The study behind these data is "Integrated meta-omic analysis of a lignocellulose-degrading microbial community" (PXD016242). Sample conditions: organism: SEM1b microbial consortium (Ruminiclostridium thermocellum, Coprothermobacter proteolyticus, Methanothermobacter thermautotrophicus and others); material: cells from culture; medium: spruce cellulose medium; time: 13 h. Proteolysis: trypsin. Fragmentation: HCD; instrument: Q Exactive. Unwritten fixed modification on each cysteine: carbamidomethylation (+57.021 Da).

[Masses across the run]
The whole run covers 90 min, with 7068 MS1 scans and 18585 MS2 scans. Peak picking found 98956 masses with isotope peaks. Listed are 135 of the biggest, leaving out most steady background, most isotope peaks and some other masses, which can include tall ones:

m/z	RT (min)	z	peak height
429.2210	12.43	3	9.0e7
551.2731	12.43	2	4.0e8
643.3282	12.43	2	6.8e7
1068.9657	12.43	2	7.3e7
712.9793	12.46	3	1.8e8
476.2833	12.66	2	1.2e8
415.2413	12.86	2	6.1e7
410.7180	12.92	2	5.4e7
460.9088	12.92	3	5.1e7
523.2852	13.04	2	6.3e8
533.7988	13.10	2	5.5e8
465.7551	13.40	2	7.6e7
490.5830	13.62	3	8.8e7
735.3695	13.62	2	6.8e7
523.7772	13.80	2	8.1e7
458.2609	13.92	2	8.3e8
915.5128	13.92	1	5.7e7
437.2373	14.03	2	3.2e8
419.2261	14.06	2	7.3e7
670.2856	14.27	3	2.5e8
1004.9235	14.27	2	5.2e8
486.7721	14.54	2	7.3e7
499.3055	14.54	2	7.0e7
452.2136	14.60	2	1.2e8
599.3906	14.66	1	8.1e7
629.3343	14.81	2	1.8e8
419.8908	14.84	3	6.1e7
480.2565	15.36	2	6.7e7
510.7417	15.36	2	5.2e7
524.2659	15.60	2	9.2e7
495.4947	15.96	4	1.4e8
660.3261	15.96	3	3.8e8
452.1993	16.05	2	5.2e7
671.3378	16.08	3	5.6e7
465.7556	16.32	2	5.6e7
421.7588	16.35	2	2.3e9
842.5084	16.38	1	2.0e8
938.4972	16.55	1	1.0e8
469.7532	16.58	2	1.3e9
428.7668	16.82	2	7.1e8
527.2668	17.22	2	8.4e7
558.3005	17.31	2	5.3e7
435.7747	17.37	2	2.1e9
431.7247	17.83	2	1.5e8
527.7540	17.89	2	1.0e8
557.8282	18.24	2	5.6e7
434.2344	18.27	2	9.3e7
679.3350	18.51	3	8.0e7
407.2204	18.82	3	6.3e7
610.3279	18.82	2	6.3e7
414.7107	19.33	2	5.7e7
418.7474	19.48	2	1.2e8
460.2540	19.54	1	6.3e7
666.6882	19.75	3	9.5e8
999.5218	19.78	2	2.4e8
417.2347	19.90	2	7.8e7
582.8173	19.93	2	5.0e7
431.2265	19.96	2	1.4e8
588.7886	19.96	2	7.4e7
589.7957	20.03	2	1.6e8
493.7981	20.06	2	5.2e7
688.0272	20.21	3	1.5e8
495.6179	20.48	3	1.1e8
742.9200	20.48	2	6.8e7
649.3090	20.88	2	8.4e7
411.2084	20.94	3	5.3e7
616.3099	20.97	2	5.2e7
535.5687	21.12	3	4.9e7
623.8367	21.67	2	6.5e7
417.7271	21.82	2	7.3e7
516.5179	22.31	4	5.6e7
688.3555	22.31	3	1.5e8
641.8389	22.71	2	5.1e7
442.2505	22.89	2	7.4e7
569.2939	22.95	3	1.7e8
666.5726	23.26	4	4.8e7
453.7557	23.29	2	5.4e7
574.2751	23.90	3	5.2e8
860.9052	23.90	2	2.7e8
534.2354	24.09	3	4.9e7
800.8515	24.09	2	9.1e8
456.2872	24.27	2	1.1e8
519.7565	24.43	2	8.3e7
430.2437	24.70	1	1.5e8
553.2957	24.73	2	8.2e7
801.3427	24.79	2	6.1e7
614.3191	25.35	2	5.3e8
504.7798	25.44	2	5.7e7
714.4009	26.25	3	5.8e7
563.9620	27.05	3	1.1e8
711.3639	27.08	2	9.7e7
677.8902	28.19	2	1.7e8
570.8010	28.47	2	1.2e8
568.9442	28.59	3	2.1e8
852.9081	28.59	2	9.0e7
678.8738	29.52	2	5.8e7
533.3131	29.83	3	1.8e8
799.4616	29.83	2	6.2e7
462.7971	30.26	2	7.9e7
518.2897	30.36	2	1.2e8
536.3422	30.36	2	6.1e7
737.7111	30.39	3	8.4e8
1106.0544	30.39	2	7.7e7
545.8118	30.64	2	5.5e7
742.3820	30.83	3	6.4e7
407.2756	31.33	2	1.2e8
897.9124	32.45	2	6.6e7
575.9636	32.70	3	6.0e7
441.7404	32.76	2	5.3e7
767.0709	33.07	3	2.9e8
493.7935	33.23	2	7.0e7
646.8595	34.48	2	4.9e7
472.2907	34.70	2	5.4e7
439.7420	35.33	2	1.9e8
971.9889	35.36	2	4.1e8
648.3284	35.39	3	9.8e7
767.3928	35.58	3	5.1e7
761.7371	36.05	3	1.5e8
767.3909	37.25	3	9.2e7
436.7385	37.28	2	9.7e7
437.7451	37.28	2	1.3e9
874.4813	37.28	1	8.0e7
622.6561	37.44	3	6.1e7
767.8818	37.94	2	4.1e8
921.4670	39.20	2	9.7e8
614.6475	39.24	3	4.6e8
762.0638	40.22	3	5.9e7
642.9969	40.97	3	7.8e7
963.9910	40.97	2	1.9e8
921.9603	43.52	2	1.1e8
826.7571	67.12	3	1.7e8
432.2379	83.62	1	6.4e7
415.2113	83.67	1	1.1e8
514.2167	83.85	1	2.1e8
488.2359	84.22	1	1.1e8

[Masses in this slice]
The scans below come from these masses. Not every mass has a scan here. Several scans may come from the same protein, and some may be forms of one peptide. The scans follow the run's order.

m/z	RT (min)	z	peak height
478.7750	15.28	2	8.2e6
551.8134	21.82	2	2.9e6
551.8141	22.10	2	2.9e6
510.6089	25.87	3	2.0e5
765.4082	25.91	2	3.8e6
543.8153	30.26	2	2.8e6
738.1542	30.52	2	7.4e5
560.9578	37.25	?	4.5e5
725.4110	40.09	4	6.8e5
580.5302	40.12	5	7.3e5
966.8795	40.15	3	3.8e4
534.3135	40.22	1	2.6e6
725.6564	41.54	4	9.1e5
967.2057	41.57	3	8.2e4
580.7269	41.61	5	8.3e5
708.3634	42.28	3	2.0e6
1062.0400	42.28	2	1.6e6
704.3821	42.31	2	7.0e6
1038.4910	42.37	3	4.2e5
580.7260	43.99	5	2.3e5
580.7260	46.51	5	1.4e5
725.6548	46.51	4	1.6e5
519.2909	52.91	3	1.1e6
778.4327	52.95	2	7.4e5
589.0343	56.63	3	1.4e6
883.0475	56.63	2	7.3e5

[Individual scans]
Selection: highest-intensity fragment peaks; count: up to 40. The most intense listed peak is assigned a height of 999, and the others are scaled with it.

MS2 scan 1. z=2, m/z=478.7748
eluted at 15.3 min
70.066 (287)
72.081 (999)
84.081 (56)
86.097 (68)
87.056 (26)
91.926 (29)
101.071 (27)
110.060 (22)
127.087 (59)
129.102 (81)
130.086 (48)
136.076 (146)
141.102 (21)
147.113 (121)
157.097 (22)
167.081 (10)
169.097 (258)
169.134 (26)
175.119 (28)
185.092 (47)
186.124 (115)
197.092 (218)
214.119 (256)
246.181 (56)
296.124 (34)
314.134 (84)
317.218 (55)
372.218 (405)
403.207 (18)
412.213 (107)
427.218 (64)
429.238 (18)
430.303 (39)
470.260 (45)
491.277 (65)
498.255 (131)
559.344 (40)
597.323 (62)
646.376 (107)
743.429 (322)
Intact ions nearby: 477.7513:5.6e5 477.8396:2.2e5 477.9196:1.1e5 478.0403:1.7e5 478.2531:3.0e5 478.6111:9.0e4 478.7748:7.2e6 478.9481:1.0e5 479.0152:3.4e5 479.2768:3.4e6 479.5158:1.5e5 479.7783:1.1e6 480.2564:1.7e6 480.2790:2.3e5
Ions assigned: 147.113 is y1, 246.181 is y2, 317.218 is y3, 430.303 is y4, 559.344 is y5, 646.376 is y6, 743.429 is y7, 372.218 is y7^2+, 429.238 is y8^2+, 214.119 is b2, 129.102 is y1-18, 130.086 is y1-17, 197.092 is b2-17, 186.124 is a2, 470.260 is parent-17^2+, 157.097 is int(PS-28), 167.081 is int(PS-18), 185.092 is int(PS), 296.124 is int(PSE-18), 314.134 is int(PSE), 427.218 is int(PSEL), 498.255 is int(PSELA), 597.323 is int(PSELAV), 70.066 is immonium P, 72.081 is immonium V, 84.081 is immonium K-17, 86.097 is immonium L/I, 87.056 is immonium N
Peptide call: VNPSELAVK (0.99)
Protein: Pyrrolidone-carboxylate peptidase (pcp, B5Y5X6, Coprothermobacter proteolyticus)

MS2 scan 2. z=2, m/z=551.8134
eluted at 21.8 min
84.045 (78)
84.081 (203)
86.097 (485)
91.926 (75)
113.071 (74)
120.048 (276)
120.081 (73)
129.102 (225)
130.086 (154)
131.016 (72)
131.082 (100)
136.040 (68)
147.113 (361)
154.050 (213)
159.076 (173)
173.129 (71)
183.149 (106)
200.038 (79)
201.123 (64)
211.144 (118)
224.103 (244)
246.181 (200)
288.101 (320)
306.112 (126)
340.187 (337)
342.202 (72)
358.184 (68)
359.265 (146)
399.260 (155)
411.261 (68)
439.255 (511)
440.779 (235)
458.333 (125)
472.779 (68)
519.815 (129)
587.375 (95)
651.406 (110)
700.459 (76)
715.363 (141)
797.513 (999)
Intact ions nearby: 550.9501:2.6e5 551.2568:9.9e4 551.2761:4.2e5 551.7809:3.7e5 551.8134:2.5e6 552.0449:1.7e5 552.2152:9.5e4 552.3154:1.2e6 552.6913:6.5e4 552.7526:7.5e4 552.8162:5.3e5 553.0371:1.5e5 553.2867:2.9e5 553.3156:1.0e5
Ions assigned: 147.113 is y1, 246.181 is y2, 359.265 is y3, 458.333 is y4, 587.375 is y5, 700.459 is y6, 797.513 is y7, 399.260 is y7^2+, 472.779 is y8^2+, 159.076 is b2, 306.112 is b3, 129.102 is y1-18, 130.086 is y1-17, 440.779 is y8-64^2+, 288.101 is b3-18, 131.082 is a2, 519.815 is parent-64^2+, 183.149 is int(PL-28), 211.144 is int(PL), 340.187 is int(PLE), 342.202 is int(LEV), 439.255 is int(PLEV), 651.406 is int(PLEVIV), 84.045 is immonium E-18, 84.081 is immonium K-17, 86.097 is immonium L/I
Peptide call: ASM(+15.99)PLEVIVK (0.99)
Protein: Pyrrolidone-carboxylate peptidase (pcp, B5Y5X6, Coprothermobacter proteolyticus)

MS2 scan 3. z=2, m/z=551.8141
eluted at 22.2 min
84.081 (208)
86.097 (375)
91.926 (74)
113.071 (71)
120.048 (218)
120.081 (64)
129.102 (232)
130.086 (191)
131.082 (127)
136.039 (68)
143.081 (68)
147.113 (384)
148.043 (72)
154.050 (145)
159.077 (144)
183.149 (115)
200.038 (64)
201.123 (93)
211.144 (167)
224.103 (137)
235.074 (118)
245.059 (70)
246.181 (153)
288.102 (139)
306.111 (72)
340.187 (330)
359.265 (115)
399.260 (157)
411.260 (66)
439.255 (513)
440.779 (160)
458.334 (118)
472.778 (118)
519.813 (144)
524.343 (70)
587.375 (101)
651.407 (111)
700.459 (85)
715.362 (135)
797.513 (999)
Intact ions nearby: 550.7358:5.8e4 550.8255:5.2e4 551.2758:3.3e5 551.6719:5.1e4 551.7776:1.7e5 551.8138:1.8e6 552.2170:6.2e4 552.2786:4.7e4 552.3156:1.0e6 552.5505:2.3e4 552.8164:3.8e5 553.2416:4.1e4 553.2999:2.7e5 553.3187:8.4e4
The same precursor as scan 2 and at about the same time. The peaks in common include that scan's y2, y3, y4, y5, y6, y7, y7^2+ and y8^2+.
Ions assigned: 147.113 is y1, 246.181 is y2, 359.265 is y3, 458.334 is y4, 587.375 is y5, 700.459 is y6, 797.513 is y7, 399.260 is y7^2+, 472.778 is y8^2+, 159.077 is b2, 306.111 is b3, 129.102 is y1-18, 130.086 is y1-17, 440.779 is y8-64^2+, 288.102 is b3-18, 131.082 is a2, 519.813 is parent-64^2+, 183.149 is int(PL-28), 211.144 is int(PL), 235.074 is int(SM(+15.99)), 340.187 is int(PLE), 439.255 is int(PLEV), 651.407 is int(PLEVIV), 84.081 is immonium K-17, 86.097 is immonium L/I
Peptide call: ASM(+15.99)PLEVIVK (0.99)
Protein: Pyrrolidone-carboxylate peptidase (pcp, B5Y5X6, Coprothermobacter proteolyticus)

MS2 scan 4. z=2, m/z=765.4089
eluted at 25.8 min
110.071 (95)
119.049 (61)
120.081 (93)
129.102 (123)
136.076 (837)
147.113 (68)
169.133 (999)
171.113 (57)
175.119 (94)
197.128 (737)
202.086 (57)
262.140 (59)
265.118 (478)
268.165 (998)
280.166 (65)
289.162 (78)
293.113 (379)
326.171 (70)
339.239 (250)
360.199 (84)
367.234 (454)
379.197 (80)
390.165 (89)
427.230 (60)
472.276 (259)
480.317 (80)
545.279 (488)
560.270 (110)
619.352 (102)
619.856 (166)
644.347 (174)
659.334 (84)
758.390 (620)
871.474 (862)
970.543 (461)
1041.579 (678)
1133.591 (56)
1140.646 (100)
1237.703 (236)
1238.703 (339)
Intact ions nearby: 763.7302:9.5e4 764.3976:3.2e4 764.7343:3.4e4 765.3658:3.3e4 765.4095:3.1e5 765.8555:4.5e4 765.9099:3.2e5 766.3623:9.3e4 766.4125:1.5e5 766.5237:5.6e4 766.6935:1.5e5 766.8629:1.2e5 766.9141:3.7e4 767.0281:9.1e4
Ions assigned: 175.119 is y1, 289.162 is y3, 360.199 is y4, 545.279 is y6, 644.347 is y7, 758.390 is y8, 871.474 is y9, 970.543 is y10, 1041.579 is y11, 1140.646 is y12, 1237.703 is y13, 619.352 is y13^2+, 293.113 is b2, 390.165 is b3, 560.270 is b5, 659.334 is b6, 265.118 is a2, 169.133 is int(PV-28), 171.113 is int(VA), 197.128 is int(PV), 268.165 is int(PVA), 326.171 is int(EPV), 367.234 is int(PVAV), 480.317 is int(PVAVL), 136.076 is immonium Y, 1238.703 is y13 M+1
Peptide call: YEPVAVLNVGQAGGR (0.99)
Protein: Pyrrolidone-carboxylate peptidase (pcp, B5Y5X6, Coprothermobacter proteolyticus)

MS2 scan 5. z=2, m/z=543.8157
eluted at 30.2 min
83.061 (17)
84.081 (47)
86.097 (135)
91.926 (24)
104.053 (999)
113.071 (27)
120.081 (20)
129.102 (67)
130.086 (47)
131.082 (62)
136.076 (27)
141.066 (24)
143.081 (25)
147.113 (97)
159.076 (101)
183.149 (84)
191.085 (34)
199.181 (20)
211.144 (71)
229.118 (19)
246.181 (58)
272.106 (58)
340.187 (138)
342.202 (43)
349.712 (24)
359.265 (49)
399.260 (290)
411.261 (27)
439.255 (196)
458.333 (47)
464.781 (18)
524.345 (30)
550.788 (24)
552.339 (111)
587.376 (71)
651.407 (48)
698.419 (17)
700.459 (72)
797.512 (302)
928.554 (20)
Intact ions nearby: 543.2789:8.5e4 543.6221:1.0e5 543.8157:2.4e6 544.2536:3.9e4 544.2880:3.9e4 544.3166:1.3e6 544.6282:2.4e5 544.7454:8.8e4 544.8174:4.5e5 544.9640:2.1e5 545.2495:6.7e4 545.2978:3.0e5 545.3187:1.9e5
Against scan 2, this peptide measures about 16.00 Da lighter. Recurring here: scan 2's y1, y2, y3, y4, y5, y6, y7 and y7^2+. Moved by the same mass, divided by the ion's charge: scan 2's y8^2+ to 464.781.
Ions assigned: 147.113 is y1, 246.181 is y2, 359.265 is y3, 458.333 is y4, 587.376 is y5, 700.459 is y6, 797.512 is y7, 399.260 is y7^2+, 928.554 is y8, 464.781 is y8^2+, 159.076 is b2, 129.102 is y1-18, 130.086 is y1-17, 141.066 is b2-18, 272.106 is b3-18, 131.082 is a2, 183.149 is int(PL-28), 211.144 is int(PL), 229.118 is int(EV), 340.187 is int(PLE), 342.202 is int(LEV), 439.255 is int(PLEV), 552.339 is int(PLEVI), 651.407 is int(PLEVIV), 84.081 is immonium K-17, 86.097 is immonium L/I, 104.053 is immonium M
Peptide call: ASMPLEVIVK (0.99)
Protein: Pyrrolidone-carboxylate peptidase (pcp, B5Y5X6, Coprothermobacter proteolyticus)

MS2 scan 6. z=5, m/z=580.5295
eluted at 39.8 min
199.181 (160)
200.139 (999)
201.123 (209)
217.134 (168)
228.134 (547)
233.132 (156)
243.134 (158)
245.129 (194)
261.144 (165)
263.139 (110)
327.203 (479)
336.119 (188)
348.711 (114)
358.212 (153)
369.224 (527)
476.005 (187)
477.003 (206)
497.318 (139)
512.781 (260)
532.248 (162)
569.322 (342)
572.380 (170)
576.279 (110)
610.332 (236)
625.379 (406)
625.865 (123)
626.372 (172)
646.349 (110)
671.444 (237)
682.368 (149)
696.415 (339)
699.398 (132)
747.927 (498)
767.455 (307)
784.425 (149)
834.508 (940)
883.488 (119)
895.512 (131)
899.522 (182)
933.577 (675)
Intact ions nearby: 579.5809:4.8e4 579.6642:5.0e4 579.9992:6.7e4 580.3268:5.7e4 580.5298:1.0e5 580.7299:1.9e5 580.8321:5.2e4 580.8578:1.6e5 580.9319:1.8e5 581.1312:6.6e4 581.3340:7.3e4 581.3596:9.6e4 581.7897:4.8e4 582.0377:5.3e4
Ions assigned: 369.224 is y3, 497.318 is y4, 625.379 is y6, 696.415 is y7, 348.711 is y7^2+, 767.455 is y8, 895.512 is y9, 512.781 is y10^2+, 569.322 is y11^2+, 625.865 is y12^2+, 699.398 is y13^2+, 747.927 is y14^2+, 610.332 is b6, 646.349 is b12^2+, 327.203 is int(VLN), 358.212 is int(IPF)
Peptide call: NNKPGVLNGFIHIPFILEQAAGAKPPR (0.99)
Protein: Pyrrolidone-carboxylate peptidase (pcp, B5Y5X6, Coprothermobacter proteolyticus)

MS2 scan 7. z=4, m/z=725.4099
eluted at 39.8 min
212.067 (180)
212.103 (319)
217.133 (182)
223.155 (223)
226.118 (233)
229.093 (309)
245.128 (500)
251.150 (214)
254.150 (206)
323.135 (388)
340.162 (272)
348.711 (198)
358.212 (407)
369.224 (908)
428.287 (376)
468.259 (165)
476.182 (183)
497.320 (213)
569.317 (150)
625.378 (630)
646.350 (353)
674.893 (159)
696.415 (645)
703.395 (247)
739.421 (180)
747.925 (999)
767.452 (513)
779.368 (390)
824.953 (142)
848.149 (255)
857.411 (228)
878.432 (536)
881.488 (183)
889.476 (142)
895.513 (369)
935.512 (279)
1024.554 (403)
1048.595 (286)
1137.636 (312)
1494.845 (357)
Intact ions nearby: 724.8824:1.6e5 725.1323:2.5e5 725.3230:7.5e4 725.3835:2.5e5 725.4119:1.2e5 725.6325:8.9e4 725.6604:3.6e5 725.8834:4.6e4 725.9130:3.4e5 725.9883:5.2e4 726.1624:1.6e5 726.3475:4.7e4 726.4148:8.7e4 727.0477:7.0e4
Same neutral mass as scan 6, at another charge and at about the same time. Shared peaks include that scan's y4, y6, y7, y7^2+, y8, y9, y11^2+ and y14^2+.
Ions assigned: 369.224 is y3, 497.320 is y4, 625.378 is y6, 696.415 is y7, 348.711 is y7^2+, 767.452 is y8, 895.513 is y9, 1024.554 is y10, 1137.636 is y11, 569.317 is y11^2+, 1494.845 is y14, 747.925 is y14^2+, 848.149 is y24^3+, 229.093 is b2, 646.350 is b12^2+, 824.953 is b15^2+, 881.488 is b16^2+, 212.067 is b2-17, 340.162 is b3-17, 217.133 is int(PF-28), 223.155 is int(IH-28), 245.128 is int(PF), 251.150 is int(IH), 254.150 is int(PGV), 358.212 is int(IPF)
Peptide call: NNKPGVLNGFIHIPFILEQAAGAKPPR (0.99)
Protein: Pyrrolidone-carboxylate peptidase (pcp, B5Y5X6, Coprothermobacter proteolyticus)

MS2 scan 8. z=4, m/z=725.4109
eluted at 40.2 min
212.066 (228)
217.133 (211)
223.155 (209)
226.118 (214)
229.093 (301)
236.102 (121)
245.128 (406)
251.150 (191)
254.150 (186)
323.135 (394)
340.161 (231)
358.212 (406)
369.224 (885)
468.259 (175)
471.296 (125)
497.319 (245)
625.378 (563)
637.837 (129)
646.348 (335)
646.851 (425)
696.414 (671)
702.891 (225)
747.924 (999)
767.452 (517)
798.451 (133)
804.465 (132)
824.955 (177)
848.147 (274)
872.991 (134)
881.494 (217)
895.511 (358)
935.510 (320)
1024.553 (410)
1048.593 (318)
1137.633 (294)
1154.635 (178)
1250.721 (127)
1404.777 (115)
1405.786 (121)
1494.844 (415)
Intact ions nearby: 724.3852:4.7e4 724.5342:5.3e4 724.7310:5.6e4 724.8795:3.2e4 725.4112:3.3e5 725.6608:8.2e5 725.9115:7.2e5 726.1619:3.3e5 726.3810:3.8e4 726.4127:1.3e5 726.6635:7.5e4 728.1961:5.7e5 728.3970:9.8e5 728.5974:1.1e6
Same neutral mass as scan 6, at another charge and at about the same time. Recurring here: scan 6's b12^2+, y3, y4, y6, y7, y8, y9 and y14^2+.
Ions assigned: 369.224 is y3, 497.319 is y4, 625.378 is y6, 696.414 is y7, 767.452 is y8, 895.511 is y9, 1024.553 is y10, 1137.633 is y11, 1250.721 is y12, 1494.844 is y14, 747.924 is y14^2+, 804.465 is y15^2+, 872.991 is y16^2+, 848.147 is y24^3+, 229.093 is b2, 1154.635 is b11, 646.348 is b12^2+, 1404.777 is b13, 702.891 is b13^2+, 824.955 is b15^2+, 881.494 is b16^2+, 212.066 is b2-17, 340.161 is b3-17, 637.837 is b12-17^2+, 217.133 is int(PF-28), 223.155 is int(IH-28), 245.128 is int(PF), 251.150 is int(IH), 254.150 is int(PGV), 358.212 is int(IPF), 471.296 is int(IPFI), 646.851 is b12^2+ M+1, 1405.786 is b13 M+1
Peptide call: NNKPGVLNGFIHIPFILEQAAGAKPPR (0.99)
Protein: Pyrrolidone-carboxylate peptidase (pcp, B5Y5X6, Coprothermobacter proteolyticus)

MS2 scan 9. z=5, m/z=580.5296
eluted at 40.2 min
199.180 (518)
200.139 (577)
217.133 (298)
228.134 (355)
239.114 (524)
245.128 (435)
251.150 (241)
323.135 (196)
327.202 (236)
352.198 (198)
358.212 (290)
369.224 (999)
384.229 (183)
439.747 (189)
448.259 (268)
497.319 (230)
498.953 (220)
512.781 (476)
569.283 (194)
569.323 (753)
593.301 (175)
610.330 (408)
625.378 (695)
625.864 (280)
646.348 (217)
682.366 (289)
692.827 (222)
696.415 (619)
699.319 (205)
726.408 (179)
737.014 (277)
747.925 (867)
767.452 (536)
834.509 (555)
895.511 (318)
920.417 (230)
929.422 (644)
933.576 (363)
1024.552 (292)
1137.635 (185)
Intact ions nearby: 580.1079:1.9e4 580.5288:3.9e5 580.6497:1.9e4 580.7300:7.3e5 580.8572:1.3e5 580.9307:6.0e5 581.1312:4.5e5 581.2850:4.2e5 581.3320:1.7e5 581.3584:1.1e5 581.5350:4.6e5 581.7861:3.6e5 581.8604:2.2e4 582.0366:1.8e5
Same precursor as scan 6 and at about the same time. Shared peaks include scan 6's y6, y7, y8, y9, y10^2+, y11^2+, y12^2+ and y14^2+.
Ions assigned: 369.224 is y3, 497.319 is y4, 625.378 is y6, 696.415 is y7, 767.452 is y8, 384.229 is y8^2+, 895.511 is y9, 448.259 is y9^2+, 1024.552 is y10, 512.781 is y10^2+, 1137.635 is y11, 569.323 is y11^2+, 625.864 is y12^2+, 747.925 is y14^2+, 498.953 is y14^3+, 610.330 is b6, 646.348 is b12^2+, 352.198 is y3-17, 439.747 is y9-17^2+, 593.301 is b6-17, 200.139 is int(AK), 217.133 is int(PF-28), 228.134 is int(LN), 245.128 is int(PF), 251.150 is int(IH), 327.202 is int(VLN), 358.212 is int(IPF)
Peptide call: NNKPGVLNGFIHIPFILEQAAGAKPPR (0.90)
Protein: Pyrrolidone-carboxylate peptidase (pcp, B5Y5X6, Coprothermobacter proteolyticus)

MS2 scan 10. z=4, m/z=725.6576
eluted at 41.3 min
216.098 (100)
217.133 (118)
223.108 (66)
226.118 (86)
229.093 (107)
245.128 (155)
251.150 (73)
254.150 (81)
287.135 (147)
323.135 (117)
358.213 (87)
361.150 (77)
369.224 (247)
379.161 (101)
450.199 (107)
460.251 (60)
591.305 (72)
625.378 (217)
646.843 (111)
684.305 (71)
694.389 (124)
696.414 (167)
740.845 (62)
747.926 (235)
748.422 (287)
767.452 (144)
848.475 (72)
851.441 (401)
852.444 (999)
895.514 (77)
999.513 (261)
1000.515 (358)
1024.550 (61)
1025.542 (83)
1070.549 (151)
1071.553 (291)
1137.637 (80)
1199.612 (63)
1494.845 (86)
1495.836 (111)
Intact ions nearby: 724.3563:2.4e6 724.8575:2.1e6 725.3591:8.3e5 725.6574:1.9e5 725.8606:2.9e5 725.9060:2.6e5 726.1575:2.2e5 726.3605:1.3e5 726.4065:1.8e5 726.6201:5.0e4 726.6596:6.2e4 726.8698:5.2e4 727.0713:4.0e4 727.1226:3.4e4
Against scan 8, this peptide measures about 0.99 Da heavier. Shared peaks include that scan's y6, y7, y8, y9, y10, y11, y14 and y14^2+. Shifted by that mass, divided by the ion's charge: that scan's b12^2+ to 646.843, y24^3+ to 848.475.
Ions assigned: 369.224 is y3, 625.378 is y6, 696.414 is y7, 767.452 is y8, 895.514 is y9, 1024.550 is y10, 1137.637 is y11, 1494.845 is y14, 747.926 is y14^2+, 848.475 is y24^3+, 229.093 is b2, 646.843 is b12^2+, 254.150 is int(PGV), 358.213 is int(IPF), 748.422 is y14^2+ M+1, 1495.836 is y14 M+1
Peptide call: NNKPGVLN(+0.98)GFIHIPFILEQAAGAKPPR (0.65); alternatively NNKPGVLNGFIHIPFILEQAAGAKPPR picked at isotope +1 (0.05)
The 1 Da shift has two readings: isotope or deamidation.
Protein: Pyrrolidone-carboxylate peptidase (pcp, B5Y5X6, Coprothermobacter proteolyticus), if the peptide is right

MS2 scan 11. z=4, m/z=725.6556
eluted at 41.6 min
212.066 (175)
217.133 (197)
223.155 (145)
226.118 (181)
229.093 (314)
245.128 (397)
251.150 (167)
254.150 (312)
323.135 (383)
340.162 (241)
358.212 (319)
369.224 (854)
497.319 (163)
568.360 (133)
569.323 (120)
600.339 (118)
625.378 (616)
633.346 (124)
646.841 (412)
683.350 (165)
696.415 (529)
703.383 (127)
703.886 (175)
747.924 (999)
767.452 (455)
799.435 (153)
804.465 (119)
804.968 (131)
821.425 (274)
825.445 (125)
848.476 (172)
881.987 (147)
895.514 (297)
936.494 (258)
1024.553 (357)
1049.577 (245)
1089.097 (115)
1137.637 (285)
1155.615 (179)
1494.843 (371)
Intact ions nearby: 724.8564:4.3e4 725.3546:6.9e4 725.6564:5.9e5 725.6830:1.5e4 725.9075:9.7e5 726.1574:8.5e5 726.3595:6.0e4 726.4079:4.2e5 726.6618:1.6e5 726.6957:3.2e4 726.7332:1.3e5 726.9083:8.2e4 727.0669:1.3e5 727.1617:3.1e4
Against scan 8, this peptide measures about 0.98 Da heavier. Shared peaks include scan 8's y7, y8, y9, y10, y11, y14, y14^2+ and y15^2+. Shifted by that mass, divided by the ion's charge: that scan's b11 to 1155.615, b12^2+ to 646.841, b13^2+ to 703.383, b15^2+ to 825.445, b16^2+ to 881.987.
Ions assigned: 369.224 is y3, 497.319 is y4, 568.360 is y5, 625.378 is y6, 696.415 is y7, 767.452 is y8, 895.514 is y9, 1024.553 is y10, 1137.637 is y11, 569.323 is y11^2+, 1494.843 is y14, 747.924 is y14^2+, 804.465 is y15^2+, 1089.097 is y20^2+, 848.476 is y24^3+, 229.093 is b2, 1155.615 is b11, 646.841 is b12^2+, 703.383 is b13^2+, 825.445 is b15^2+, 881.987 is b16^2+, 212.066 is b2-17, 340.162 is b3-17, 217.133 is int(PF-28), 223.155 is int(IH-28), 245.128 is int(PF), 251.150 is int(IH), 254.150 is int(PGV), 358.212 is int(IPF), 600.339 is int(PFILE), 703.886 is b13^2+ M+1, 804.968 is y15^2+ M+1
Peptide call: NNKPGVLN(+0.98)GFIHIPFILEQAAGAKPPR (0.95)
Protein: Pyrrolidone-carboxylate peptidase (pcp, B5Y5X6, Coprothermobacter proteolyticus)

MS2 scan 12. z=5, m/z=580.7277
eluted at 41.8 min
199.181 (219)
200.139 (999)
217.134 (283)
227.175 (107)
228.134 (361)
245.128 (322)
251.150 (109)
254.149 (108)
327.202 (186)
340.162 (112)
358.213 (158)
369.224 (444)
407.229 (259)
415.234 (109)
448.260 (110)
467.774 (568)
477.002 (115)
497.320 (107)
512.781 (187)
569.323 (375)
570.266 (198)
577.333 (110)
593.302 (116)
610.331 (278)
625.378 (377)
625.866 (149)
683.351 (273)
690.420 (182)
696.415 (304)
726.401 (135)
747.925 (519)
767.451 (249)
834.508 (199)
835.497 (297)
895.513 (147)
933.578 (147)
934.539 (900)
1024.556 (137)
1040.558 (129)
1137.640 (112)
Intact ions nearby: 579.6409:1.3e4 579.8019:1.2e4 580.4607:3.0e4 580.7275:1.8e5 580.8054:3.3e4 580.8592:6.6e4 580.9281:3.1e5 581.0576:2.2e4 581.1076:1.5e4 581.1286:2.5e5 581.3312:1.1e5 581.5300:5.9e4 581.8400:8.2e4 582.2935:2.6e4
Ions assigned: 369.224 is y3, 497.320 is y4, 625.378 is y6, 696.415 is y7, 767.451 is y8, 895.513 is y9, 448.260 is y9^2+, 1024.556 is y10, 512.781 is y10^2+, 1137.640 is y11, 569.323 is y11^2+, 625.866 is y12^2+, 747.925 is y14^2+, 726.401 is y20^3+, 610.331 is b6, 340.162 is b3-17, 593.302 is b6-17, 254.149 is int(PGV), 358.213 is int(IPF)
Peptide call: NNKPGVLN(+0.98)GFIHIPFILEQAAGAKPPR (0.45); alternatively NNKPGVLNGFIHIPFILEQAAGAKPPR picked at isotope +1 (0.35)
The 1 Da shift has two readings: isotope or deamidation.
Protein: Pyrrolidone-carboxylate peptidase (pcp, B5Y5X6, Coprothermobacter proteolyticus)

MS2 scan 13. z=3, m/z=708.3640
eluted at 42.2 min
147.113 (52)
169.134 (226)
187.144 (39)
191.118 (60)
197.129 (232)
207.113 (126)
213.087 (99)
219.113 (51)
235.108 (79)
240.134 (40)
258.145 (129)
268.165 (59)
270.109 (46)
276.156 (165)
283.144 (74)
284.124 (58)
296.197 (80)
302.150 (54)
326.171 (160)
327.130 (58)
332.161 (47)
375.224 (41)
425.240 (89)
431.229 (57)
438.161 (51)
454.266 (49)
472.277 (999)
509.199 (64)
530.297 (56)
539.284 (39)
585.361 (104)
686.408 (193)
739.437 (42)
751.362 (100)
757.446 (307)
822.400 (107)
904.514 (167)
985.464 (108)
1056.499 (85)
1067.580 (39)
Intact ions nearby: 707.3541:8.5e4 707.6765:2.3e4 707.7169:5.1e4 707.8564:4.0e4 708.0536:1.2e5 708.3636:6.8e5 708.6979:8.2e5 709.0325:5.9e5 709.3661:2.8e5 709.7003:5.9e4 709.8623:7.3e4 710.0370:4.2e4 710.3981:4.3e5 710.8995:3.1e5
Ions assigned: 147.113 is y1, 276.156 is y2, 375.224 is y3, 472.277 is y4, 585.361 is y5, 686.408 is y6, 757.446 is y7, 904.514 is y8, 1067.580 is y9, 235.108 is b2, 332.161 is b3, 431.229 is b4, 530.297 is b5, 985.464 is b10, 1056.499 is b11, 258.145 is y2-18, 454.266 is y4-18, 739.437 is y7-18, 207.113 is a2, 169.134 is int(PV-28), 191.118 is int(FA-28), 197.129 is int(PV), 213.087 is int(PD), 219.113 is int(FA), 268.165 is int(APV), 270.109 is int(GPD), 284.124 is int(PDA), 296.197 is int(PVV), 326.171 is int(PVE), 327.130 is int(GGPD), 425.240 is int(PVVE), 539.284 is int(PVVEGG)
Peptide call: YAPVVEGGPDAYFATIPVEK (0.99)
Protein: Pyrrolidone-carboxylate peptidase (pcp, B5Y5X6, Coprothermobacter proteolyticus)

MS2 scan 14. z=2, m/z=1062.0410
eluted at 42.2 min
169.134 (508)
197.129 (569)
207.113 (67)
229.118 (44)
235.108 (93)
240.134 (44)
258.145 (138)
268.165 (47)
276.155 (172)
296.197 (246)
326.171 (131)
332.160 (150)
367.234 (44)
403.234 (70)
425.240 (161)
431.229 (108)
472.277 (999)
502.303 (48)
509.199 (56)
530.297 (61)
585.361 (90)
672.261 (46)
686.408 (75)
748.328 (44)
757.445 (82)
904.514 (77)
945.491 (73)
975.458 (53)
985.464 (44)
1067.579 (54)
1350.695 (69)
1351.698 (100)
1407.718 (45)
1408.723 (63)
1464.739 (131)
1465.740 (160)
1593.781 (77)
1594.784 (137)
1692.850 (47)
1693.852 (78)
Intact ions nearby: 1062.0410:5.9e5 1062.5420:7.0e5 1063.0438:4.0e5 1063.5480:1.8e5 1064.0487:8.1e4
The same neutral mass as scan 13, in a different charge state and at about the same time. The peaks in common include that scan's b10, y2, y4, y5, y6, y7, y8 and y9.
Ions assigned: 276.155 is y2, 472.277 is y4, 585.361 is y5, 686.408 is y6, 757.445 is y7, 904.514 is y8, 1067.579 is y9, 1350.695 is y12, 1407.718 is y13, 1464.739 is y14, 1593.781 is y15, 1692.850 is y16, 235.108 is b2, 332.160 is b3, 431.229 is b4, 530.297 is b5, 985.464 is b10, 258.145 is y2-18, 207.113 is a2, 403.234 is a4, 502.303 is a5, 169.134 is int(PV-28), 197.129 is int(PV), 229.118 is int(VE), 268.165 is int(APV), 296.197 is int(PVV), 326.171 is int(PVE), 367.234 is int(APVV), 425.240 is int(PVVE), 1351.698 is y12 M+1, 1408.723 is y13 M+1, 1465.740 is y14 M+1, 1594.784 is y15 M+1, 1693.852 is y16 M+1
Peptide call: YAPVVEGGPDAYFATIPVEK (0.99)
Protein: Pyrrolidone-carboxylate peptidase (pcp, B5Y5X6, Coprothermobacter proteolyticus)

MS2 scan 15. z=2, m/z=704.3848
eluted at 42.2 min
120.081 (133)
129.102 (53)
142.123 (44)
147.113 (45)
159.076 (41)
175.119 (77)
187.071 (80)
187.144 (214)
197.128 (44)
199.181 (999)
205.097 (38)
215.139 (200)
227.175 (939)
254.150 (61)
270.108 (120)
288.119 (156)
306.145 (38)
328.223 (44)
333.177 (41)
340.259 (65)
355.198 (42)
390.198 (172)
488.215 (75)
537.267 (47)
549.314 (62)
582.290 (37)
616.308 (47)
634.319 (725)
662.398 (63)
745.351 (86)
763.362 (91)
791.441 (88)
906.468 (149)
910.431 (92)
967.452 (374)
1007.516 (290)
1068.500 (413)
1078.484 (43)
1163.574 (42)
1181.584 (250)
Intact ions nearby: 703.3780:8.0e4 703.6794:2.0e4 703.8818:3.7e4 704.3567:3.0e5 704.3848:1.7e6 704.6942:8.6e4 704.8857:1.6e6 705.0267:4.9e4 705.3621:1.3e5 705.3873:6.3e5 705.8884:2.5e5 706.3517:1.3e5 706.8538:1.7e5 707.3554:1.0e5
Ions assigned: 147.113 is y1, 333.177 is y3, 390.198 is y4, 537.267 is y5, 634.319 is y6, 763.362 is y7, 910.431 is y8, 967.452 is y9, 1068.500 is y10, 1181.584 is y11, 227.175 is b2, 340.259 is b3, 129.102 is y1-18, 616.308 is y6-18, 745.351 is y7-18, 1163.574 is y11-18, 582.290 is y11-18^2+, 199.181 is a2, 159.076 is int(TG), 187.144 is int(LT-28), 197.128 is int(LT-18), 205.097 is int(GF), 215.139 is int(LT), 306.145 is int(TGF), 328.223 is int(LLT), 488.215 is int(PFGGE), 120.081 is immonium F
Peptide call: ILLTGFEPFGGEK (0.90)
Protein: Pyrrolidone-carboxylate peptidase (pcp, B5Y5X6, Coprothermobacter proteolyticus)
Looks chimeric with: ADTLTDEINFLR [z=2] - 175.119 is y1, 187.071 is b2, 288.119 is b3, 549.314 is y4, 662.398 is y5, 791.441 is y6, 906.468 is y7, 1007.516 is y8

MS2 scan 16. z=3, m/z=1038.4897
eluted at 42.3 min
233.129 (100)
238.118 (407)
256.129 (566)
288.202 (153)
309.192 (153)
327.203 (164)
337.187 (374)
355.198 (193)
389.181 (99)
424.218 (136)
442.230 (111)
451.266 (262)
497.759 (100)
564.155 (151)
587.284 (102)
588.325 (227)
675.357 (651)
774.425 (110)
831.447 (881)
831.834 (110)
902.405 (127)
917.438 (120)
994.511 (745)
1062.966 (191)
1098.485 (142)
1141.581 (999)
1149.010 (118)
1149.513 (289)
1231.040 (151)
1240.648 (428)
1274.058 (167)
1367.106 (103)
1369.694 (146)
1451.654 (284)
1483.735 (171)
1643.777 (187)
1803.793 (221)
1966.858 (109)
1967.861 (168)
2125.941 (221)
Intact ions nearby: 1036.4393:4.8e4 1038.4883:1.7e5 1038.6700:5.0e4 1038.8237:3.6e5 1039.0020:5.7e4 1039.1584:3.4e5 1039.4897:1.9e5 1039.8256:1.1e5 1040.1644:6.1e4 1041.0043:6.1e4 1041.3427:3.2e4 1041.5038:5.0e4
Ions assigned: 288.202 is y2, 451.266 is y3, 588.325 is y4, 675.357 is y5, 774.425 is y6, 831.447 is y7, 994.511 is y8, 497.759 is y8^2+, 1141.581 is y9, 1240.648 is y10, 1369.694 is y11, 1483.735 is y12, 1643.777 is y13, 1803.793 is y14, 902.405 is y14^2+, 1966.858 is y15, 1062.966 is y17^2+, 1098.485 is y18^2+, 1149.010 is y19^2+, 1274.058 is y21^2+, 1367.106 is y23^2+, 238.118 is int(PAS-18), 256.129 is int(PAS), 355.198 is int(PASV), 442.230 is int(PASVS), 564.155 is int(CCNE), 1149.513 is y19^2+ M+1, 1967.861 is y15 M+1
Peptide call: VIPASVSYTAGTYCCNEVFYGVSHYLR (0.99)
Protein: Pyrrolidone-carboxylate peptidase (pcp, B5Y5X6, Coprothermobacter proteolyticus)

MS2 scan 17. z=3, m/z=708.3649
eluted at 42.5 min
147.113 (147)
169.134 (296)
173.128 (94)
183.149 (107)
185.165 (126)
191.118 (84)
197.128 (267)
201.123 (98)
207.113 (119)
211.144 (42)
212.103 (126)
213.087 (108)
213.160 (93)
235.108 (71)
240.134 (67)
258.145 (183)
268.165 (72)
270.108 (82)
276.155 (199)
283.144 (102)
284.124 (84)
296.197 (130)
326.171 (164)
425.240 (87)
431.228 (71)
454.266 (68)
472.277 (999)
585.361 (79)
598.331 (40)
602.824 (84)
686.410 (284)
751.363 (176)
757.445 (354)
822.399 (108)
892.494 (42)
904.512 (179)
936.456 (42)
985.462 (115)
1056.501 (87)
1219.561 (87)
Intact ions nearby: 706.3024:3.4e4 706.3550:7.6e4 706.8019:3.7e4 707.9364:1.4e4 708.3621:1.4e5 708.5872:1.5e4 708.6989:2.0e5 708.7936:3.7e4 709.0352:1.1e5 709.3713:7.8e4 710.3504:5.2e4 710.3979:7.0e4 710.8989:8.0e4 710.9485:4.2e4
The same precursor as scan 13 and at about the same time. Shared peaks include that scan's b11, y1, y2, y4, y5, y6, y7 and y8.
Ions assigned: 147.113 is y1, 276.155 is y2, 472.277 is y4, 585.361 is y5, 686.410 is y6, 757.445 is y7, 904.512 is y8, 235.108 is b2, 431.228 is b4, 985.462 is b10, 1056.501 is b11, 1219.561 is b12, 258.145 is y2-18, 454.266 is y4-18, 207.113 is a2, 169.134 is int(PV-28), 183.149 is int(IP-28), 197.128 is int(PV), 211.144 is int(IP), 212.103 is int(GGP), 213.087 is int(PD), 268.165 is int(APV), 270.108 is int(GPD), 284.124 is int(PDA), 296.197 is int(PVV), 326.171 is int(PVE), 425.240 is int(PVVE)
Peptide call: YAPVVEGGPDAYFATIPVEK (0.99)
Protein: Pyrrolidone-carboxylate peptidase (pcp, B5Y5X6, Coprothermobacter proteolyticus)

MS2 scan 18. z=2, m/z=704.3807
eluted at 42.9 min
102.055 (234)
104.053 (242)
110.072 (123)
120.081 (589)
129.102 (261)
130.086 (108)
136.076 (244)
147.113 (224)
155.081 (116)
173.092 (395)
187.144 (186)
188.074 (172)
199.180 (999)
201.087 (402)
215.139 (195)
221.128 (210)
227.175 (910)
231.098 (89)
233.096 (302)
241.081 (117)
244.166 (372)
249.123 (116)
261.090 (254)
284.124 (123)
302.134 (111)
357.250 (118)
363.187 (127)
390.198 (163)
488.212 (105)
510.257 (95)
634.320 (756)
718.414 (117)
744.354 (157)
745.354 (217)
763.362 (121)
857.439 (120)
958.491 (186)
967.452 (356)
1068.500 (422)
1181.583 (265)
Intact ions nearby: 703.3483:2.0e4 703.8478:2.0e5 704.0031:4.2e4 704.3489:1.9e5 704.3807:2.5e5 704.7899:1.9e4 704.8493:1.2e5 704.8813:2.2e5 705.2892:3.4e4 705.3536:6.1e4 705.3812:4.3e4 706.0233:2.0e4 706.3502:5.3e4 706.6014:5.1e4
Same precursor as scan 15. The peaks in common include scan 15's b2, y1, y4, y6, y7, y9, y10 and y11.
Ions assigned: 147.113 is y1, 390.198 is y4, 634.320 is y6, 763.362 is y7, 967.452 is y9, 1068.500 is y10, 1181.583 is y11, 227.175 is b2, 129.102 is y1-18, 130.086 is y1-17, 745.354 is y7-18, 199.180 is a2, 187.144 is int(LT-28), 215.139 is int(LT), 488.212 is int(PFGGE), 102.055 is immonium E, 120.081 is immonium F
Peptide call: ILLTGFEPFGGEK (0.99)
Protein: Pyrrolidone-carboxylate peptidase (pcp, B5Y5X6, Coprothermobacter proteolyticus)

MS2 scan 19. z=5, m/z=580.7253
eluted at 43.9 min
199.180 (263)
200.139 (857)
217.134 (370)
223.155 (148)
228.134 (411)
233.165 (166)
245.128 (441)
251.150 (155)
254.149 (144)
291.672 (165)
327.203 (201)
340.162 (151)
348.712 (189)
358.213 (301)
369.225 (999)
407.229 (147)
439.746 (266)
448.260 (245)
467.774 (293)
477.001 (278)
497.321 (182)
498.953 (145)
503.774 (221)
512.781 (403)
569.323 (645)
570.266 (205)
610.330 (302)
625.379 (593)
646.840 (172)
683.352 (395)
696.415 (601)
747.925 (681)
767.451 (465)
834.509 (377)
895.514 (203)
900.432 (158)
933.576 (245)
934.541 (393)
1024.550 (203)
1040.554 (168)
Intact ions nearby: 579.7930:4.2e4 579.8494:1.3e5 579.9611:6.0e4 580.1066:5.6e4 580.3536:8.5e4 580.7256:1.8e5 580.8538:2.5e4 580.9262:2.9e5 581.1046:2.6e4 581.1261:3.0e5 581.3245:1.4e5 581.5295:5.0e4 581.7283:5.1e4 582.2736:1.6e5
Same neutral mass as scan 11, at another charge, but 2 min later. The peaks in common include that scan's y4, y6, y7, y8, y9, y10, y11^2+ and y14^2+.
Ions assigned: 369.225 is y3, 497.321 is y4, 625.379 is y6, 696.415 is y7, 348.712 is y7^2+, 767.451 is y8, 895.514 is y9, 448.260 is y9^2+, 1024.550 is y10, 512.781 is y10^2+, 569.323 is y11^2+, 747.925 is y14^2+, 498.953 is y14^3+, 610.330 is b6, 646.840 is b12^2+, 439.746 is y9-17^2+, 503.774 is y10-18^2+, 340.162 is b3-17, 200.139 is int(AK), 217.134 is int(PF-28), 223.155 is int(IH-28), 245.128 is int(PF), 251.150 is int(IH), 254.149 is int(PGV), 358.213 is int(IPF)
Peptide call: NNKPGVLN(+0.98)GFIHIPFILEQAAGAKPPR (0.80)
Protein: Pyrrolidone-carboxylate peptidase (pcp, B5Y5X6, Coprothermobacter proteolyticus), if the peptide is right

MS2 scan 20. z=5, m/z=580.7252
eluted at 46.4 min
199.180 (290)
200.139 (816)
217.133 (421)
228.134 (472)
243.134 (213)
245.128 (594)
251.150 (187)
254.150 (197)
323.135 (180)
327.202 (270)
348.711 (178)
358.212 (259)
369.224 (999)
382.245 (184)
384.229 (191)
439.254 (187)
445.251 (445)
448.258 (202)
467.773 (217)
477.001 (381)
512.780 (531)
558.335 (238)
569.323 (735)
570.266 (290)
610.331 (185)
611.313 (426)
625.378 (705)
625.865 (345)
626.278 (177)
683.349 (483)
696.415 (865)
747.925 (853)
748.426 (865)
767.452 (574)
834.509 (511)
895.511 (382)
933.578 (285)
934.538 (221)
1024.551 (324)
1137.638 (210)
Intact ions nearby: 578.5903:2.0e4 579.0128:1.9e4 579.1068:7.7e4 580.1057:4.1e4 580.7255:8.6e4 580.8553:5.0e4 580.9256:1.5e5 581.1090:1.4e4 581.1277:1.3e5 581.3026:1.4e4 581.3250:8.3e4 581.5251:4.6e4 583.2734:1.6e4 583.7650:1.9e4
Ions assigned: 369.224 is y3, 625.378 is y6, 696.415 is y7, 348.711 is y7^2+, 767.452 is y8, 384.229 is y8^2+, 895.511 is y9, 448.258 is y9^2+, 1024.551 is y10, 512.780 is y10^2+, 1137.638 is y11, 569.323 is y11^2+, 625.865 is y12^2+, 747.925 is y14^2+, 610.331 is b6, 200.139 is int(AK), 217.133 is int(PF-28), 243.134 is int(LE), 245.128 is int(PF), 251.150 is int(IH), 254.150 is int(PGV), 358.212 is int(IPF), 382.245 is int(KPGV), 748.426 is y14^2+ M+1
Peptide call: NNKPGVLN(+0.98)GFIHIPFILEQAAGAKPPR (0.40); alternatively N(+0.98)NKPGVLNGFIHIPFILEQAAGAKPPR (0.30); alternatively NN(+0.98)KPGVLNGFIHIPFILEQAAGAKPPR (0.20)
Same sequence; the site is what is uncertain.
Protein: Pyrrolidone-carboxylate peptidase (pcp, B5Y5X6, Coprothermobacter proteolyticus)

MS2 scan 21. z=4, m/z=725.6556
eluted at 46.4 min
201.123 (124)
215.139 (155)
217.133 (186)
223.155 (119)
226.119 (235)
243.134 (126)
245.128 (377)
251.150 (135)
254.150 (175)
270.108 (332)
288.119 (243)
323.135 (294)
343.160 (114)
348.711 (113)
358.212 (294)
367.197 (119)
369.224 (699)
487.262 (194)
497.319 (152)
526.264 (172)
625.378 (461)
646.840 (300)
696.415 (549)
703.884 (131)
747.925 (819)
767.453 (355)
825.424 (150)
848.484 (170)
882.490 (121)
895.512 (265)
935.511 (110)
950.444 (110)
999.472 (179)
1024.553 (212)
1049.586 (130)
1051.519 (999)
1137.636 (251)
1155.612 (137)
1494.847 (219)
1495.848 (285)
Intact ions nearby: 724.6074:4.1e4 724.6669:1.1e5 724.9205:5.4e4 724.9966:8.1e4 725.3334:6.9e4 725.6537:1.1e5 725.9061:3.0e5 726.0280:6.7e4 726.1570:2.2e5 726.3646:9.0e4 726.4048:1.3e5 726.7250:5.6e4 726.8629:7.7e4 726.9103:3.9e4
The same precursor as scan 11, but 5 min later. Recurring here: that scan's y7, y8, y9, y10, y11, y14, y14^2+ and y24^3+.
Ions assigned: 369.224 is y3, 497.319 is y4, 625.378 is y6, 696.415 is y7, 348.711 is y7^2+, 767.453 is y8, 895.512 is y9, 1024.553 is y10, 1137.636 is y11, 1494.847 is y14, 747.925 is y14^2+, 848.484 is y24^3+, 1155.612 is b11, 646.840 is b12^2+, 215.139 is int(LE-28), 217.133 is int(PF-28), 223.155 is int(IH-28), 243.134 is int(LE), 245.128 is int(PF), 251.150 is int(IH), 254.150 is int(PGV), 358.212 is int(IPF), 1495.848 is y14 M+1
Peptide call: NNKPGVLN(+0.98)GFIHIPFILEQAAGAKPPR (0.65); alternatively NN(+0.98)KPGVLNGFIHIPFILEQAAGAKPPR (0.15); alternatively N(+0.98)NKPGVLNGFIHIPFILEQAAGAKPPR (0.10)
Same sequence; the site is what is uncertain.
Protein: Pyrrolidone-carboxylate peptidase (pcp, B5Y5X6, Coprothermobacter proteolyticus)

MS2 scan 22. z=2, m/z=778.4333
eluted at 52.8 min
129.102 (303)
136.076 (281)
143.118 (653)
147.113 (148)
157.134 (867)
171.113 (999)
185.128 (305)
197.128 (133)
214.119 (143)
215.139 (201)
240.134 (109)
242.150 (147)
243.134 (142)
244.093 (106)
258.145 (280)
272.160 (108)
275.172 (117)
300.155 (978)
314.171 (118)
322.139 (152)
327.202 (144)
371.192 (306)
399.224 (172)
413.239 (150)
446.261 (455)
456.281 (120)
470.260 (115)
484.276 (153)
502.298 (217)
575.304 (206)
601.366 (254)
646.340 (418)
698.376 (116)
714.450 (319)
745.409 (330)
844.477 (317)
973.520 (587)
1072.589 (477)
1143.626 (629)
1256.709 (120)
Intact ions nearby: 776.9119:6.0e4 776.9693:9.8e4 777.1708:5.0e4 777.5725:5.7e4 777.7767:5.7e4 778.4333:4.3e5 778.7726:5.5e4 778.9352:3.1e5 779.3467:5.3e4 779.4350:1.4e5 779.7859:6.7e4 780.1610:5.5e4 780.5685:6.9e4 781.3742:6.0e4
Ions assigned: 147.113 is y1, 446.261 is y4, 575.304 is y5, 646.340 is y6, 745.409 is y7, 844.477 is y8, 973.520 is y9, 1072.589 is y10, 1143.626 is y11, 1256.709 is y12, 171.113 is b2, 300.155 is b3, 413.239 is b4, 484.276 is b5, 129.102 is y1-18, 258.145 is y2-18, 143.118 is a2, 272.160 is a3, 456.281 is a5, 157.134 is int(IA-28), 185.128 is int(IA), 215.139 is int(LE-28), 243.134 is int(LE), 314.171 is int(EIA), 371.192 is int(AEGL), 399.224 is int(AVEV)
Peptide call: GLEIAVEVVAEGLEK (0.99)
Protein: Pyrrolidone-carboxylate peptidase (pcp, B5Y5X6, Coprothermobacter proteolyticus)

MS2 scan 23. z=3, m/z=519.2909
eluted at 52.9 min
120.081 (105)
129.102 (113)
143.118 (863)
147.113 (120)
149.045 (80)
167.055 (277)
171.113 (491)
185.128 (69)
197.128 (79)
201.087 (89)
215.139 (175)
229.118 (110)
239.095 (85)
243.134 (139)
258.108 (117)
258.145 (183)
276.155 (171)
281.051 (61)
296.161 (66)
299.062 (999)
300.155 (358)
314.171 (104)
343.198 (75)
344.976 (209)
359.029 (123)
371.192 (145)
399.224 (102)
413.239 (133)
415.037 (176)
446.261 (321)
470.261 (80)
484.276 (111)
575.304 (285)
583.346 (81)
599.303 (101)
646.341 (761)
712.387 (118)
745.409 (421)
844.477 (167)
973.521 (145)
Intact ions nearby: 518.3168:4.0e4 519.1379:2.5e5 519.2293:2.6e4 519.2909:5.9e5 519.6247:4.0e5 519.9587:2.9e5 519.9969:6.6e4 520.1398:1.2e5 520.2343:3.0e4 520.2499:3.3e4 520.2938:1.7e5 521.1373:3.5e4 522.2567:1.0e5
The same neutral mass as scan 22, at another charge and at about the same time. Shared peaks include that scan's b5, y1, y4, y5, y6, y7, y8 and y9.
Ions assigned: 147.113 is y1, 276.155 is y2, 446.261 is y4, 575.304 is y5, 646.341 is y6, 745.409 is y7, 844.477 is y8, 973.521 is y9, 171.113 is b2, 300.155 is b3, 413.239 is b4, 484.276 is b5, 583.346 is b6, 712.387 is b7, 129.102 is y1-18, 258.145 is y2-18, 143.118 is a2, 185.128 is int(IA), 201.087 is int(AE), 215.139 is int(LE-28), 229.118 is int(VE), 243.134 is int(LE), 258.108 is int(AEG), 296.161 is int(EIA-18), 314.171 is int(EIA), 371.192 is int(AEGL), 399.224 is int(AVEV)
Peptide call: GLEIAVEVVAEGLEK (0.99)
Protein: Pyrrolidone-carboxylate peptidase (pcp, B5Y5X6, Coprothermobacter proteolyticus)

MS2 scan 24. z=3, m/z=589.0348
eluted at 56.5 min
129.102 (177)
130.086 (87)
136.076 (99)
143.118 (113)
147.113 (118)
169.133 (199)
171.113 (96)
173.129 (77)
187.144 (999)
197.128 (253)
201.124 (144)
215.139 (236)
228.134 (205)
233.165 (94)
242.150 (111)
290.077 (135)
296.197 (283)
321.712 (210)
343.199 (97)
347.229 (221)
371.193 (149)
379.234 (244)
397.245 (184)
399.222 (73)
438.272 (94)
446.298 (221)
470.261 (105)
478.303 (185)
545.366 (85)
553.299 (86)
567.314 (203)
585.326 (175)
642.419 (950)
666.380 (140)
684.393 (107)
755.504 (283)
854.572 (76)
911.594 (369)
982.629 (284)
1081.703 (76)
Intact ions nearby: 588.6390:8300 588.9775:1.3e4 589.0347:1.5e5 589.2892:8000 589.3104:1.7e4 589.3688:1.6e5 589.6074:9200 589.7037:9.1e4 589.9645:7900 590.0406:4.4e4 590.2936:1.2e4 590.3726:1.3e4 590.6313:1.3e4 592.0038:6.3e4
Ions assigned: 147.113 is y1, 347.229 is y3, 446.298 is y4, 545.366 is y5, 642.419 is y6, 321.712 is y6^2+, 755.504 is y7, 854.572 is y8, 911.594 is y9, 982.629 is y10, 1081.703 is y11, 215.139 is b2, 343.199 is b4, 585.326 is b6, 684.393 is b7, 129.102 is y1-18, 130.086 is y1-17, 197.128 is b2-18, 438.272 is b5-18, 567.314 is b6-18, 666.380 is b7-18, 187.144 is a2, 143.118 is int(GL-28), 171.113 is int(GL), 173.129 is int(VT-28), 201.124 is int(VT), 228.134 is int(VAG), 242.150 is int(IAG), 296.197 is int(PVV), 371.193 is int(AGLE), 397.245 is int(PVVT), 399.222 is int(GLEV)
Peptide call: TIAGLEVVAGVLPVVTVK (0.99)
Protein: Pyrrolidone-carboxylate peptidase (pcp, B5Y5X6, Coprothermobacter proteolyticus)

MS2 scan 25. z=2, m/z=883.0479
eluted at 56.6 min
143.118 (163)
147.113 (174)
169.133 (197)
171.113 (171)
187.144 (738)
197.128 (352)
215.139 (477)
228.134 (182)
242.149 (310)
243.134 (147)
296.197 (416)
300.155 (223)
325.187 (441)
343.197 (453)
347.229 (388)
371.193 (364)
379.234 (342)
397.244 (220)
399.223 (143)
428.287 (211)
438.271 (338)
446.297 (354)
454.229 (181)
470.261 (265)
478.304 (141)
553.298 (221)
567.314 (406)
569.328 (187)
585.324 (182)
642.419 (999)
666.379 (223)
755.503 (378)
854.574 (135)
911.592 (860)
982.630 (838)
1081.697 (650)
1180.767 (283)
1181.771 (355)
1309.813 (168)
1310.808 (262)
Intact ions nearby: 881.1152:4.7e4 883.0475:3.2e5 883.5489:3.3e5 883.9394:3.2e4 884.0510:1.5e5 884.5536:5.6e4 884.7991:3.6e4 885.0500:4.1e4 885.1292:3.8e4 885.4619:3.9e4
The same neutral mass as scan 24, in a different charge state and at about the same time. Recurring here: scan 24's y3, y4, y6, y7, y8, y9, y10 and y11.
Ions assigned: 147.113 is y1, 347.229 is y3, 446.297 is y4, 642.419 is y6, 755.503 is y7, 854.574 is y8, 911.592 is y9, 982.630 is y10, 1081.697 is y11, 1180.767 is y12, 1309.813 is y13, 215.139 is b2, 343.197 is b4, 585.324 is b6, 428.287 is y4-18, 197.128 is b2-18, 325.187 is b4-18, 438.271 is b5-18, 567.314 is b6-18, 666.379 is b7-18, 187.144 is a2, 143.118 is int(GL-28), 171.113 is int(GL), 228.134 is int(VAG), 242.149 is int(IAG), 243.134 is int(LE), 296.197 is int(PVV), 300.155 is int(GLE), 371.193 is int(AGLE), 397.244 is int(PVVT), 399.223 is int(GLEV), 1181.771 is y12 M+1, 1310.808 is y13 M+1
Peptide call: TIAGLEVVAGVLPVVTVK (0.99)
Protein: Pyrrolidone-carboxylate peptidase (pcp, B5Y5X6, Coprothermobacter proteolyticus)

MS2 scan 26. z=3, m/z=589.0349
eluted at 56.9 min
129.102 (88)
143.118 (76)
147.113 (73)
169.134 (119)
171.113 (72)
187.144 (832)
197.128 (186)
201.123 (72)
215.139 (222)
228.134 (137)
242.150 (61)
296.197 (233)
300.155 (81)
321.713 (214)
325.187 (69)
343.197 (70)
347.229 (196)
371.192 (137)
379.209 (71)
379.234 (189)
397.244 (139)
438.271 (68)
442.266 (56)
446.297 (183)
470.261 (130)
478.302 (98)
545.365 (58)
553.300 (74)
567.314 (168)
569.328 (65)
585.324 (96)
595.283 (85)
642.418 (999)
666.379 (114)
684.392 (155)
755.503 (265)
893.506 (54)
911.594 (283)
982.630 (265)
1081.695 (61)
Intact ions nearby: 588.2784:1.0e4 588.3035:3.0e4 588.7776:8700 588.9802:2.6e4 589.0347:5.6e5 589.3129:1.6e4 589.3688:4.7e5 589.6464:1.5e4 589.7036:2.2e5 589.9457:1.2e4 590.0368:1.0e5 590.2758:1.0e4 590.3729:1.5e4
The same precursor as scan 24 and at about the same time. The peaks in common include scan 24's y4, y5, y6, y6^2+, y7, y9, y10 and y11.
Ions assigned: 147.113 is y1, 347.229 is y3, 446.297 is y4, 545.365 is y5, 642.418 is y6, 321.713 is y6^2+, 755.503 is y7, 911.594 is y9, 982.630 is y10, 1081.695 is y11, 215.139 is b2, 343.197 is b4, 585.324 is b6, 684.392 is b7, 129.102 is y1-18, 197.128 is b2-18, 325.187 is b4-18, 438.271 is b5-18, 567.314 is b6-18, 666.379 is b7-18, 893.506 is b10-18, 187.144 is a2, 143.118 is int(GL-28), 171.113 is int(GL), 201.123 is int(VT), 228.134 is int(VAG), 242.150 is int(IAG), 296.197 is int(PVV), 300.155 is int(GLE), 371.192 is int(AGLE), 397.244 is int(PVVT)
Peptide call: TIAGLEVVAGVLPVVTVK (0.99)
Protein: Pyrrolidone-carboxylate peptidase (pcp, B5Y5X6, Coprothermobacter proteolyticus)

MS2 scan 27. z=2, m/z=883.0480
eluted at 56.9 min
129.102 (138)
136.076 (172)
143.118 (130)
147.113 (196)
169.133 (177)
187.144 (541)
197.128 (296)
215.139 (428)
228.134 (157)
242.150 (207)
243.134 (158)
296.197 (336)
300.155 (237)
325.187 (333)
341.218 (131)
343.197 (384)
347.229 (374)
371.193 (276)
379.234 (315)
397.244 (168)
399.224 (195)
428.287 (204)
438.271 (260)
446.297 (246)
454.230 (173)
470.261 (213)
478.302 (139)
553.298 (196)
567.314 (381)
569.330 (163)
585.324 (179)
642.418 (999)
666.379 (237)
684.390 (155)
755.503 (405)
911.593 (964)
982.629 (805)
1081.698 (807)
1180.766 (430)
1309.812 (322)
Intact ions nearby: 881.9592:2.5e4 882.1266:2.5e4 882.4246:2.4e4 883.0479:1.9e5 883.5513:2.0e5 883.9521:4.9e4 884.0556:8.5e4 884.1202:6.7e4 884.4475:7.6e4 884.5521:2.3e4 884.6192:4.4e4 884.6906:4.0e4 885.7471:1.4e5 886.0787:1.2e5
The same precursor as scan 25 and at about the same time. Shared peaks include scan 25's y4, y6, y7, y9, y10, y11, y12 and y13.
Ions assigned: 147.113 is y1, 347.229 is y3, 446.297 is y4, 642.418 is y6, 755.503 is y7, 911.593 is y9, 982.629 is y10, 1081.698 is y11, 1180.766 is y12, 1309.812 is y13, 215.139 is b2, 343.197 is b4, 585.324 is b6, 684.390 is b7, 129.102 is y1-18, 428.287 is y4-18, 197.128 is b2-18, 325.187 is b4-18, 438.271 is b5-18, 567.314 is b6-18, 666.379 is b7-18, 187.144 is a2, 228.134 is int(VAG), 242.150 is int(IAG), 243.134 is int(LE), 296.197 is int(PVV), 300.155 is int(GLE), 341.218 is int(AGVL), 371.193 is int(AGLE), 397.244 is int(PVVT), 399.224 is int(GLEV)
Peptide call: TIAGLEVVAGVLPVVTVK (0.99)
Protein: Pyrrolidone-carboxylate peptidase (pcp, B5Y5X6, Coprothermobacter proteolyticus)

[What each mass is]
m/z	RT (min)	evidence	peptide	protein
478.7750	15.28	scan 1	VNPSELAVK	pcp
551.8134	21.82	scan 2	ASM(+15.99)PLEVIVK	pcp
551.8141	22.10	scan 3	ASM(+15.99)PLEVIVK	pcp
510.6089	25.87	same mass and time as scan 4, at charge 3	YEPVAVLNVGQAGGR	pcp
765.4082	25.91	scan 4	YEPVAVLNVGQAGGR	pcp
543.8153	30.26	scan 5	ASMPLEVIVK	pcp
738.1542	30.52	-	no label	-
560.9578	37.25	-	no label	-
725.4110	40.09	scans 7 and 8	NNKPGVLNGFIHIPFILEQAAGAKPPR	pcp
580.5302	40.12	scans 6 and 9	NNKPGVLNGFIHIPFILEQAAGAKPPR	pcp
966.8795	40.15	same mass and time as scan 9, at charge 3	NNKPGVLNGFIHIPFILEQAAGAKPPR	pcp
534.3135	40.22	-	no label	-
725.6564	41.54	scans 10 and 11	NNKPGVLN(+0.98)GFIHIPFILEQAAGAKPPR	pcp
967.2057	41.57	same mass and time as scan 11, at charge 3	NNKPGVLN(+0.98)GFIHIPFILEQAAGAKPPR	pcp
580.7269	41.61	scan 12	NNKPGVLN(+0.98)GFIHIPFILEQAAGAKPPR (uncertain)	pcp
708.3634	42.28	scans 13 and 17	YAPVVEGGPDAYFATIPVEK	pcp
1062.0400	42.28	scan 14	YAPVVEGGPDAYFATIPVEK	pcp
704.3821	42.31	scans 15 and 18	ILLTGFEPFGGEK	pcp
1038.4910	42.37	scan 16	VIPASVSYTAGTYCCNEVFYGVSHYLR	pcp
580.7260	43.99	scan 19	NNKPGVLN(+0.98)GFIHIPFILEQAAGAKPPR (uncertain)	pcp, if the peptide is right
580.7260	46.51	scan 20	NNKPGVLN(+0.98)GFIHIPFILEQAAGAKPPR (site uncertain)	pcp
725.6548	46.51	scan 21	NNKPGVLN(+0.98)GFIHIPFILEQAAGAKPPR (site uncertain)	pcp
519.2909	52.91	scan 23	GLEIAVEVVAEGLEK	pcp
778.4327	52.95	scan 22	GLEIAVEVVAEGLEK	pcp
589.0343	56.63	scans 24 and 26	TIAGLEVVAGVLPVVTVK	pcp
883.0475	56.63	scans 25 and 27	TIAGLEVVAGVLPVVTVK	pcp

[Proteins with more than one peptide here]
- Scans 1, 2, 3, 4, 5, 6, 7, 8, 9, 11, 12, 13, 14, 15, 16, 17, 18, 20, 21, 22, 23, 24, 25, 26 and 27: 9 peptides of Pyrrolidone-carboxylate peptidase (pcp, B5Y5X6, Coprothermobacter proteolyticus). These scans cover residues 4-25, 31-48, 60-74, 101-120 and 129-207 of its 207 residues. Scans 10 and 19 may belong here too.